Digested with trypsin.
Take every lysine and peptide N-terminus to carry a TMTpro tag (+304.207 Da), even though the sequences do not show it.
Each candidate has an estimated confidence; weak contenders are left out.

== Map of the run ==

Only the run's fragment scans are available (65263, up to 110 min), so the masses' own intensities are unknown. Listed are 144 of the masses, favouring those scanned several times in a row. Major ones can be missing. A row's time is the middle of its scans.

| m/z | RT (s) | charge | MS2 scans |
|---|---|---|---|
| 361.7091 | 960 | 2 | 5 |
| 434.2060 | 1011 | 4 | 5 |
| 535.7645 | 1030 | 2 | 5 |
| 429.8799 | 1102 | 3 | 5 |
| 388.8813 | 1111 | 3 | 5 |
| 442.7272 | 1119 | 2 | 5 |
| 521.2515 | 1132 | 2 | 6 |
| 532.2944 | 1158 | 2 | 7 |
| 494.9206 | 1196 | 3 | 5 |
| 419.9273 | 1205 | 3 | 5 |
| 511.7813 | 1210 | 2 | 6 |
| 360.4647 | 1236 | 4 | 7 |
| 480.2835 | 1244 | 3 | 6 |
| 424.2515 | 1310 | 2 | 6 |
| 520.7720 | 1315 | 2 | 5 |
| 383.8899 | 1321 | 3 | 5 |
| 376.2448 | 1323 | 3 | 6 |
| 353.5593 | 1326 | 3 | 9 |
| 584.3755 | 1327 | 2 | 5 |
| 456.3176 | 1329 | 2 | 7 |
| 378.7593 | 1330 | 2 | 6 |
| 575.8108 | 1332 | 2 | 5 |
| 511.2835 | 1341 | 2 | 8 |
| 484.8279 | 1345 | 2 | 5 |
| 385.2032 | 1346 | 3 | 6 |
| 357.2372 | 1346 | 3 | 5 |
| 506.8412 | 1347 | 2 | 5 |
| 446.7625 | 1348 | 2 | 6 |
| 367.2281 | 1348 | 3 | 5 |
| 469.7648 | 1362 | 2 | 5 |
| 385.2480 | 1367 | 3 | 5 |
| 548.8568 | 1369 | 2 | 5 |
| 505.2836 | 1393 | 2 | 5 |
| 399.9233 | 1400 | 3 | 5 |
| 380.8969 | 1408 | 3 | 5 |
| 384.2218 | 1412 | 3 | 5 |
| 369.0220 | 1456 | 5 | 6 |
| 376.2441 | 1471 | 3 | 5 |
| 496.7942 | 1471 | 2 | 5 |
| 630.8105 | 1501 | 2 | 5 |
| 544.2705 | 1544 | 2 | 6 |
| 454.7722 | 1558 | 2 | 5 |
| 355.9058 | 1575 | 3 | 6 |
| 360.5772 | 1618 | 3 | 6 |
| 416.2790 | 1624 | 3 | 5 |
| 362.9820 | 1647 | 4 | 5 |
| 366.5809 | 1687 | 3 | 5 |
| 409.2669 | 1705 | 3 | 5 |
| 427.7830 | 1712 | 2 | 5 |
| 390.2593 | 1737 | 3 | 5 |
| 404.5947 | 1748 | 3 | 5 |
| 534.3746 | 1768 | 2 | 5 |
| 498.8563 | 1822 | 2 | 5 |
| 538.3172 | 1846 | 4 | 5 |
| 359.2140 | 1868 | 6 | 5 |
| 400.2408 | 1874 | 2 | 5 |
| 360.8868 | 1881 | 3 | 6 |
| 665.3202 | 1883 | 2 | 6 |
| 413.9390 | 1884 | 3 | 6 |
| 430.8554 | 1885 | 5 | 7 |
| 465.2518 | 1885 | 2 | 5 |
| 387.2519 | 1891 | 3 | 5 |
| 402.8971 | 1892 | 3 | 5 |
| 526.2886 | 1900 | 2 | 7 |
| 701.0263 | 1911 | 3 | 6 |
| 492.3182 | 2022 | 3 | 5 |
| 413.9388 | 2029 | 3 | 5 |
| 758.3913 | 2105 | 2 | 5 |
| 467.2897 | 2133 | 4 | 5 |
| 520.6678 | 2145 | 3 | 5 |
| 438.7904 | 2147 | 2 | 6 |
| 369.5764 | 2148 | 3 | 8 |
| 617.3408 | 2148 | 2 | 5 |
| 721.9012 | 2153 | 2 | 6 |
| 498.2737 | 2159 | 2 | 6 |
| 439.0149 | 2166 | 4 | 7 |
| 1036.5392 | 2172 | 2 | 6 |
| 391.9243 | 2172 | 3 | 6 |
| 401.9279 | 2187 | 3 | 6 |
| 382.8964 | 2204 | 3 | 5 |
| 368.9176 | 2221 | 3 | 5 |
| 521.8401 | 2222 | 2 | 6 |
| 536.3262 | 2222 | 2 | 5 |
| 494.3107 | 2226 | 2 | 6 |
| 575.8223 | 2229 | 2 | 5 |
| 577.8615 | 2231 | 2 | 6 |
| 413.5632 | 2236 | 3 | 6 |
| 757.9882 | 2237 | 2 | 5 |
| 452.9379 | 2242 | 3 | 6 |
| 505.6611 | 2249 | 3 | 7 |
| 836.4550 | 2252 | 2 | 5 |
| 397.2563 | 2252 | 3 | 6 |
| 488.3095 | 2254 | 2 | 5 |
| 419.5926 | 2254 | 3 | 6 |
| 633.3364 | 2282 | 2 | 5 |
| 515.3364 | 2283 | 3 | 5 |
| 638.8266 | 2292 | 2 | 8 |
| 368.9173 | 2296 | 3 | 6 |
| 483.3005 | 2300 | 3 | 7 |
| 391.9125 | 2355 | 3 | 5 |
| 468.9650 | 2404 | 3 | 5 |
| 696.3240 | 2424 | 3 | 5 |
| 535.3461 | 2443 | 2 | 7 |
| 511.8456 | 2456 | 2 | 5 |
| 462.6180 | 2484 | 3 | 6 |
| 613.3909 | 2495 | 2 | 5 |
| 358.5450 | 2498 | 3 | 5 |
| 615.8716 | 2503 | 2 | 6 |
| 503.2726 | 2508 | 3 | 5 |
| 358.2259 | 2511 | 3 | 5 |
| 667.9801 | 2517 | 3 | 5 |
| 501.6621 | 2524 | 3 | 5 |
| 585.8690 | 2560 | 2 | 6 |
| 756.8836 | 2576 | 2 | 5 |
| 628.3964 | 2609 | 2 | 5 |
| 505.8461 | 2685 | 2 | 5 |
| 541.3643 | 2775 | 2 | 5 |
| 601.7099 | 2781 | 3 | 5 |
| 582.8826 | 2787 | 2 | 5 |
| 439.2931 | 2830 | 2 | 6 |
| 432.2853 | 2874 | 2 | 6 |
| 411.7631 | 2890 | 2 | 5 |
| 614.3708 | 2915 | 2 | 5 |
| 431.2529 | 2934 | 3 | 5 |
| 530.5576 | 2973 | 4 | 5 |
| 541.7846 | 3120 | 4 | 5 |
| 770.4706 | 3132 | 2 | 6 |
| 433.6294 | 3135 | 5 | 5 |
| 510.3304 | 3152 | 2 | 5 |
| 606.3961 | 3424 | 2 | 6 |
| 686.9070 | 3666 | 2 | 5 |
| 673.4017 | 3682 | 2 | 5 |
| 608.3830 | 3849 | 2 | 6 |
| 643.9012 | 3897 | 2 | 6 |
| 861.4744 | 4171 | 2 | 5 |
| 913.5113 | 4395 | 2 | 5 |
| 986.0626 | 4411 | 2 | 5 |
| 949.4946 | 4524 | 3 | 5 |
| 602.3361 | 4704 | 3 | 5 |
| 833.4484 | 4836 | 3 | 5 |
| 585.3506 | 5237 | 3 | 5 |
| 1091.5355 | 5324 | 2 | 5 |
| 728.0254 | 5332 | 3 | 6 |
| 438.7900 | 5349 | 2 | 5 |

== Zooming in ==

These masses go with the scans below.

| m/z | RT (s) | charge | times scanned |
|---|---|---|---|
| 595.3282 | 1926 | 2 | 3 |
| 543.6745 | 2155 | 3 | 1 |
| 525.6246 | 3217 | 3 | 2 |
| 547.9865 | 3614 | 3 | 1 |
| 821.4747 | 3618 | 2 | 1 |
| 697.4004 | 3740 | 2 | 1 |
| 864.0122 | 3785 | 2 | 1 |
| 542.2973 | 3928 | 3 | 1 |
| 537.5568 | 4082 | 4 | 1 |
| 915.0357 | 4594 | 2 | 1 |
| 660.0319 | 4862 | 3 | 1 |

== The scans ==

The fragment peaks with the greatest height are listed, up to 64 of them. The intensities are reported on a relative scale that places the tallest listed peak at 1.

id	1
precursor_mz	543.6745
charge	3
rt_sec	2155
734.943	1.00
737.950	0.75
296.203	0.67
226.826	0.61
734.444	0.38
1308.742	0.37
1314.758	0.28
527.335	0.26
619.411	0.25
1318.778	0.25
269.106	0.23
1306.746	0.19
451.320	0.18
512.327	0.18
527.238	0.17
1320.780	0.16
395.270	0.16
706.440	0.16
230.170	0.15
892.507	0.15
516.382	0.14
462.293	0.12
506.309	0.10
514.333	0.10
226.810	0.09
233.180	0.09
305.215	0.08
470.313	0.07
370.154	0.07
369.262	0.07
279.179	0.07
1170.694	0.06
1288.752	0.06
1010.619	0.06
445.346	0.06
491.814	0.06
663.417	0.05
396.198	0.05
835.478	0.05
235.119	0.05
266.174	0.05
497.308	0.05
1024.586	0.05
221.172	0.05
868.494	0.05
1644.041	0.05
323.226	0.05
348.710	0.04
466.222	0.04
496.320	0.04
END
Shortlist:
- KGESPAK (probable)
Ions assigned: 451.320: y1; 619.411: y3; 706.440: y4; 835.478: y5; 892.507: y6; 369.262: b1++; 462.293: b3++; 1010.619: b4; 305.215: intact tag

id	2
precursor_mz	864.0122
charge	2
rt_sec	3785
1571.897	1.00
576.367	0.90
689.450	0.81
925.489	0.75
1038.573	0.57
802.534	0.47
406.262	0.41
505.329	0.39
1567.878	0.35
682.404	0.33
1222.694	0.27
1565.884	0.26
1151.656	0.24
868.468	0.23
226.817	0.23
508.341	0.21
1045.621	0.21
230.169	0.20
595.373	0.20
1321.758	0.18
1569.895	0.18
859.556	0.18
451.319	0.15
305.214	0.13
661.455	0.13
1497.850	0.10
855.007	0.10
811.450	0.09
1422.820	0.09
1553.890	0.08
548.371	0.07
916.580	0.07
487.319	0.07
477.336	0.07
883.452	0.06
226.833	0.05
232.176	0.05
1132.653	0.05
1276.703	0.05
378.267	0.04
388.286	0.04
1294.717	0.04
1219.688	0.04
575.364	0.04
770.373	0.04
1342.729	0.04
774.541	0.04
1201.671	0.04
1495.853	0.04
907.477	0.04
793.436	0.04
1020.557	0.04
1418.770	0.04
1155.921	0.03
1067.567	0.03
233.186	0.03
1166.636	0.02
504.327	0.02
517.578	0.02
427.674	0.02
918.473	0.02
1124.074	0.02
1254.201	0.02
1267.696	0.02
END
Shortlist:
- TVAILGGESSGK (confident)
Ions assigned: 451.319: y1; 508.341: y2; 595.373: y3; 682.404: y4; 811.450: y5; 868.468: y6; 925.489: y7; 1038.573: y8; 1151.656: y9; 1222.694: y10; 1321.758: y11; 406.262: b1; 505.329: b2; 576.367: b3; 689.450: b4; 802.534: b5; 859.556: b6; 916.580: b7; 1045.621: b8; 1132.653: b9; 1219.688: b10; 1276.703: b11; 793.436: y5-H2O; 907.477: y7-H2O; 1020.557: y8-H2O; 487.319: b2-H2O; 1201.671: b10-H2O; 378.267: a1; 477.336: a2; 548.371: a3; 661.455: a4; 774.541: a5; 855.007: prec-H2O++; 305.214: intact tag

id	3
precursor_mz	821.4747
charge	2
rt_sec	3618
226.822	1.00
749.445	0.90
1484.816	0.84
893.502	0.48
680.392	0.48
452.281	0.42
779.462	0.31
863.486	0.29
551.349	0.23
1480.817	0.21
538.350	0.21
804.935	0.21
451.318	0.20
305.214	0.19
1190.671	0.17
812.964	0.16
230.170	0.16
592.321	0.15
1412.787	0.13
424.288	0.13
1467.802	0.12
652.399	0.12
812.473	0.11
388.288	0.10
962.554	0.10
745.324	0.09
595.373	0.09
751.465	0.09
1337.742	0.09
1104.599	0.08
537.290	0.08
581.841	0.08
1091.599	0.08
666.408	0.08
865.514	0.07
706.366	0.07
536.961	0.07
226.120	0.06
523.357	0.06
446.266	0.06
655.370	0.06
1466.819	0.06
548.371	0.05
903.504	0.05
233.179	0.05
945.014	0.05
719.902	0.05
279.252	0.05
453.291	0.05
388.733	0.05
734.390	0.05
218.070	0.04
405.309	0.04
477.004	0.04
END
Shortlist:
- FVEVNPNSK (confident)
Ions assigned: 451.318: y1; 538.350: y2; 652.399: y3; 749.445: y4; 863.486: y5; 962.554: y6; 1091.599: y7; 1190.671: y8; 452.281: b1; 551.349: b2; 680.392: b3; 779.462: b4; 893.502: b5; 1104.599: b7; 424.288: a1; 523.357: a2; 751.465: a4; 812.473: prec-H2O++; 812.964: prec-NH3++; 305.214: intact tag

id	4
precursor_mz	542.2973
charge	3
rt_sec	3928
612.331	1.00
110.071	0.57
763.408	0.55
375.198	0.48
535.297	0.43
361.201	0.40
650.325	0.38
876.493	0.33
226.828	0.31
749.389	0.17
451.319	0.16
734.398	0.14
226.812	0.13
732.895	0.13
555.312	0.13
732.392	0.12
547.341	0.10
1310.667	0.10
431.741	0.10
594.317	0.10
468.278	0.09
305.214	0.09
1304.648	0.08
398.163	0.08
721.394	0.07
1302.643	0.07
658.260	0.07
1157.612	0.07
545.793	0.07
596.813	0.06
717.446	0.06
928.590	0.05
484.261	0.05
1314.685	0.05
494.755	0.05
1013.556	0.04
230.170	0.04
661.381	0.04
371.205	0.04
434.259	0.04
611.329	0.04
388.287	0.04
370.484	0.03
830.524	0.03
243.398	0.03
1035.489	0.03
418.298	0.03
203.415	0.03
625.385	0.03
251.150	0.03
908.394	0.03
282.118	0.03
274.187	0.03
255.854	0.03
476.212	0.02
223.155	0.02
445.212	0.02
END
Shortlist:
- YSGHLIDFNVR (confident)
Ions assigned: 274.187: y2; 535.297: y4; 650.325: y5; 763.408: y6; 876.493: y7; 1013.556: y8; 1157.612: y10; 468.278: b1; 555.312: b2; 612.331: b3; 749.389: b4; 375.198: b4++; 431.741: b5++; 545.793: b7++; 371.205: y3-NH3; 594.317: b3-H2O; 721.394: a4; 223.155: HL-CO internal; 251.150: HL internal; 282.118: SGH internal; 476.212: DFNV internal; 110.071: Imm-H; 305.214: intact tag

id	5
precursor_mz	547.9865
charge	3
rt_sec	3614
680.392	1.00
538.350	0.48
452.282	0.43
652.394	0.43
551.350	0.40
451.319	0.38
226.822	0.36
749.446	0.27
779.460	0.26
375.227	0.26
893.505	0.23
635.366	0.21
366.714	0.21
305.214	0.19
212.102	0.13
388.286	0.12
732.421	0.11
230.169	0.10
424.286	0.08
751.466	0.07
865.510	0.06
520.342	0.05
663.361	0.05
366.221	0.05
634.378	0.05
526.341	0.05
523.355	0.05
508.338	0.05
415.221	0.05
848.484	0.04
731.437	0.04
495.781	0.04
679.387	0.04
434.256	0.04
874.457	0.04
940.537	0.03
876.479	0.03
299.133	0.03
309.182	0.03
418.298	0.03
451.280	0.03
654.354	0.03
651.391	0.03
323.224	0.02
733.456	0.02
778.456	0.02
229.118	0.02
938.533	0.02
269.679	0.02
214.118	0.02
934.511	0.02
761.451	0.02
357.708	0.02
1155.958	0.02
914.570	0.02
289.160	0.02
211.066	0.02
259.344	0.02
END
The same neutral mass as scan 3, at another charge and at about the same time. Shared peaks include scan 3's b2, b3, b4, b5, y1, y2, y3 and y4.
Shortlist:
- FVEVNPNSK (confident)
Ions assigned: 451.319: y1; 538.350: y2; 269.679: y2++; 652.394: y3; 749.446: y4; 375.227: y4++; 452.282: b1; 551.350: b2; 680.392: b3; 779.460: b4; 893.505: b5; 520.342: y2-H2O; 634.378: y3-H2O; 635.366: y3-NH3; 731.437: y4-H2O; 732.421: y4-NH3; 366.221: y4-H2O++; 366.714: y4-NH3++; 761.451: b4-H2O; 876.479: b5-NH3; 424.286: a1; 523.355: a2; 751.466: a4; 865.510: a5; 212.102: NP internal; 214.118: VN internal; 229.118: VE internal; 299.133: PNS internal; 305.214: intact tag

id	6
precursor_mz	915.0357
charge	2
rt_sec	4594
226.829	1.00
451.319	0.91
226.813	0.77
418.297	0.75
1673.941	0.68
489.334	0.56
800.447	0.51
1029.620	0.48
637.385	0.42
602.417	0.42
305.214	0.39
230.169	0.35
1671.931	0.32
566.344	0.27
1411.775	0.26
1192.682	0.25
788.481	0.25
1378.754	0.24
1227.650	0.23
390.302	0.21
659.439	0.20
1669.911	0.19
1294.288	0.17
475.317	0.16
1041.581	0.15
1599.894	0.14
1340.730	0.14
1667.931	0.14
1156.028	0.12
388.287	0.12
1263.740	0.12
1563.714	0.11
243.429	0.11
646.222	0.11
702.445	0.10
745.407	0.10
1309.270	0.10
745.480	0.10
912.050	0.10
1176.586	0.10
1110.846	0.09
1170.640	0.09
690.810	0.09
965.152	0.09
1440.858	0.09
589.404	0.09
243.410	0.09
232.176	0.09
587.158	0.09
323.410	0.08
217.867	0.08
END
Shortlist:
- LALGEQLYADK (confident)
Ions assigned: 451.319: y1; 566.344: y2; 637.385: y3; 800.447: y4; 1041.581: y6; 1170.640: y7; 1227.650: y8; 1340.730: y9; 1411.775: y10; 418.297: b1; 489.334: b2; 602.417: b3; 659.439: b4; 788.481: b5; 1029.620: b7; 1192.682: b8; 1263.740: b9; 1378.754: b10; 390.302: a1; 305.214: intact tag

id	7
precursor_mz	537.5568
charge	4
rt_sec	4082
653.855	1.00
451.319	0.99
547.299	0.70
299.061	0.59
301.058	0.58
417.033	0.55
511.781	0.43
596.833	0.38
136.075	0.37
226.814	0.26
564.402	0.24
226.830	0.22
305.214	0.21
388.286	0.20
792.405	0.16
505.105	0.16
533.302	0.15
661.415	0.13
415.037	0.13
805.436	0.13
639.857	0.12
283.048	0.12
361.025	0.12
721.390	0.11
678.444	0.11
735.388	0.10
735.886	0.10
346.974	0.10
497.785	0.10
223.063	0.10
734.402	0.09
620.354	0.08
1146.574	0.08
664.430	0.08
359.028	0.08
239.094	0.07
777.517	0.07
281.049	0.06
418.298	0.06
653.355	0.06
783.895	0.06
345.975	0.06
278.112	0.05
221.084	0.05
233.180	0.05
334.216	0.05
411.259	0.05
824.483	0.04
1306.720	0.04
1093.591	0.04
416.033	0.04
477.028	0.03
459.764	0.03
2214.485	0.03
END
Shortlist:
- LGDRFEAVNYNLK (confident)
Ions assigned: 451.319: y1; 564.402: y2; 678.444: y3; 418.298: b1; 511.781: b6++; 1093.591: b7; 547.299: b7++; 596.833: b8++; 653.855: b9++; 735.388: b10++; 792.405: b11++; 661.415: y3-NH3; 824.483: y4-NH3; 783.895: b11-NH3++; 533.302: prec-NH3++++; 278.112: NY internal; 136.075: Imm-Y; 305.214: intact tag; 735.886: b10++ isotope

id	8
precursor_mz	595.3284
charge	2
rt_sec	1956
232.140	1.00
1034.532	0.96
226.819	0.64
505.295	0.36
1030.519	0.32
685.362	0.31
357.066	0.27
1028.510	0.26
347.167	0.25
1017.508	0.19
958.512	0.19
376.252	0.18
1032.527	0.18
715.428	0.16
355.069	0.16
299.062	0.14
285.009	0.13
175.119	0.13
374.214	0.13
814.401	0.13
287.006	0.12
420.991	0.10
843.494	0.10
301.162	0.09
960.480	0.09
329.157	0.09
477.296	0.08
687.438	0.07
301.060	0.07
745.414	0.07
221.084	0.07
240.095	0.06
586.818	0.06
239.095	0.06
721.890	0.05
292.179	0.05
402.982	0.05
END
Shortlist:
- AEPIQN(deam)GR (confident)
Ions assigned: 175.119: y1; 232.140: y2; 347.167: y3; 685.362: y6; 814.401: y7; 376.252: b1; 505.295: b2; 715.428: b4; 843.494: b5; 958.512: b6; 329.157: y3-H2O; 477.296: a2; 687.438: a4; 586.818: prec-NH3++

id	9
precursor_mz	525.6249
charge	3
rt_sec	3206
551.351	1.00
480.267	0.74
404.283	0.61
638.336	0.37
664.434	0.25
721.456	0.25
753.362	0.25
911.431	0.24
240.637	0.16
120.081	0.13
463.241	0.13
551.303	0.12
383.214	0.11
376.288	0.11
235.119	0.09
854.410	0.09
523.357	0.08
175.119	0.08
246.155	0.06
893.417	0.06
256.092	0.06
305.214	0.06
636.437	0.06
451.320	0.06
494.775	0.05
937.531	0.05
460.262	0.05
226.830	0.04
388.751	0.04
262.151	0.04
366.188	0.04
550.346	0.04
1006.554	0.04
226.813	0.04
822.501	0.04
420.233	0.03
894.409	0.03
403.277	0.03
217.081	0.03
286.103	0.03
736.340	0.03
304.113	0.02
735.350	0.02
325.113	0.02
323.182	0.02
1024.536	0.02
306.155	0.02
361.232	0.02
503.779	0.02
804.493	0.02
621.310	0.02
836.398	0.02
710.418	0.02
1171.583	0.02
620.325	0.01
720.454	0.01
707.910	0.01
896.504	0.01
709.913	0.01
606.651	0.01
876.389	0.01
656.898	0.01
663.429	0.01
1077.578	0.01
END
Shortlist:
- VFLGTDSAPHAR (confident)
Ions assigned: 175.119: y1; 246.155: y2; 383.214: y3; 480.267: y4; 240.637: y4++; 551.303: y5; 638.336: y6; 753.362: y7; 854.410: y8; 911.431: y9; 1171.583: y11; 404.283: b1; 551.351: b2; 664.434: b3; 721.456: b4; 822.501: b5; 937.531: b6; 366.188: y3-NH3; 463.241: y4-NH3; 620.325: y6-H2O; 621.310: y6-NH3; 735.350: y7-H2O; 736.340: y7-NH3; 836.398: y8-H2O; 893.417: y9-H2O; 894.409: y9-NH3; 804.493: b5-H2O; 1006.554: b7-H2O; 1077.578: b8-H2O; 376.288: a1; 523.357: a2; 636.437: a3; 217.081: TD internal; 235.119: PH internal; 286.103: TDS-H2O internal; 304.113: TDS internal; 306.155: APH internal; 120.081: Imm-F; 305.214: intact tag

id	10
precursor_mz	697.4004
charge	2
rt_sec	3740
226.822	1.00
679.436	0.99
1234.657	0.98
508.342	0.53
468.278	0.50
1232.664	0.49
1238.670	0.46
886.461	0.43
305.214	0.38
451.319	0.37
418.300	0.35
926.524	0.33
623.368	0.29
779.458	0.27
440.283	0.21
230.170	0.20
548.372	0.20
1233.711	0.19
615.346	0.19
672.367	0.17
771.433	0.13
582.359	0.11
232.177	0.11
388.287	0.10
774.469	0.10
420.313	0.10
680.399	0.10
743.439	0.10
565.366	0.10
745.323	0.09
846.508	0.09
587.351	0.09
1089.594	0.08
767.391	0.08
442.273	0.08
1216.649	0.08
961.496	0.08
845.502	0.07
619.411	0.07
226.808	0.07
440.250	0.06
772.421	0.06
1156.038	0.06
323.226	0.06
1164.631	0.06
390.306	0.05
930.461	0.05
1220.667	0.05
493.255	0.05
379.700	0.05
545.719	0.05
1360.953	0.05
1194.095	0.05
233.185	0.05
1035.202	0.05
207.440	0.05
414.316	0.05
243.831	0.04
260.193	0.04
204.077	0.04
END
Shortlist:
- YFGVDGK (confident)
Ions assigned: 451.319: y1; 508.342: y2; 623.368: y3; 779.458: y5; 926.524: y6; 468.278: b1; 615.346: b2; 672.367: b3; 771.433: b4; 886.461: b5; 440.283: a1; 587.351: a2; 743.439: a4; 305.214: intact tag

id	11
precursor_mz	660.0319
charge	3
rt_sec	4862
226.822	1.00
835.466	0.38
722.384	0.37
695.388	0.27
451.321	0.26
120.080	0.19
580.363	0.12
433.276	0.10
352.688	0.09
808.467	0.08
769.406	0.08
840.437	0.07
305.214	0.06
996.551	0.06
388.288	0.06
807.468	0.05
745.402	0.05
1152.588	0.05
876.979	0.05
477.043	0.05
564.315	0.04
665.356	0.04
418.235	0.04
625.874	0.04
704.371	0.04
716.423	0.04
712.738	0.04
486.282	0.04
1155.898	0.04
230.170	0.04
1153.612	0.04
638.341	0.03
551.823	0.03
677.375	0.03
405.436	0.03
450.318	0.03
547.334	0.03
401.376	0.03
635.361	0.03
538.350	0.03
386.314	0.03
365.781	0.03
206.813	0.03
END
Shortlist:
- QMTGLFSTIDEK (confident)
Ions assigned: 451.321: y1; 580.363: y2; 695.388: y3; 808.467: y4; 996.551: y6; 433.276: b1; 564.315: b2; 665.356: b3; 722.384: b4; 835.466: b5; 677.375: y3-H2O; 704.371: b4-H2O; 807.468: a5; 120.080: Imm-F; 305.214: intact tag

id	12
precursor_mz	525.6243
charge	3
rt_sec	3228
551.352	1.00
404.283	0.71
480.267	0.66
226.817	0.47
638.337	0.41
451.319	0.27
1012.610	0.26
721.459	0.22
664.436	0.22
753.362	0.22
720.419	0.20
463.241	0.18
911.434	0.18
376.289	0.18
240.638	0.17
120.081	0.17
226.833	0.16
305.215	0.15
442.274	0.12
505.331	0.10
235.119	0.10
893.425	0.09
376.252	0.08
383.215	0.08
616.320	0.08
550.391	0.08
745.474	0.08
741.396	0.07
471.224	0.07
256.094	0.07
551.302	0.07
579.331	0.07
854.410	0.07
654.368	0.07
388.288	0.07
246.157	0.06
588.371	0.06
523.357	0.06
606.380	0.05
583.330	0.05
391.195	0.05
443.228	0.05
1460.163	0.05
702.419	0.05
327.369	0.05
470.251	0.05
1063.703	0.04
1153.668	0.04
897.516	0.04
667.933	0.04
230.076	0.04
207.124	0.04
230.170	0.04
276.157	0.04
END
Same precursor as scan 9 and at about the same time. The peaks in common include scan 9's y3, y4, y4++, y5, y6, y7, y8 and y9.
Shortlist:
- VFLGTDSAPHAR (confident)
Ions assigned: 246.157: y2; 383.215: y3; 480.267: y4; 240.638: y4++; 551.302: y5; 276.157: y5++; 638.337: y6; 753.362: y7; 854.410: y8; 911.434: y9; 404.283: b1; 551.352: b2; 664.436: b3; 721.459: b4; 463.241: y4-NH3; 893.425: y9-H2O; 376.289: a1; 523.357: a2; 207.124: PH-CO internal; 235.119: PH internal; 120.081: Imm-F; 305.215: intact tag

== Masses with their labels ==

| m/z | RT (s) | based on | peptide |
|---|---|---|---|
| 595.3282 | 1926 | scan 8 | AEPIQN(deam)GR |
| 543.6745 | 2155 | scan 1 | KGESPAK |
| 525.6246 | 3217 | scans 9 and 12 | VFLGTDSAPHAR |
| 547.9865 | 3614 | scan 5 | FVEVNPNSK |
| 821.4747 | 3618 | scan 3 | FVEVNPNSK |
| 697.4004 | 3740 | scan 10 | YFGVDGK |
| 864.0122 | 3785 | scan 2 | TVAILGGESSGK |
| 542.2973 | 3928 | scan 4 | YSGHLIDFNVR |
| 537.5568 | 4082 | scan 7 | LGDRFEAVNYNLK |
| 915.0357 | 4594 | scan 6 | LALGEQLYADK |
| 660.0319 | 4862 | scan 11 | QMTGLFSTIDEK |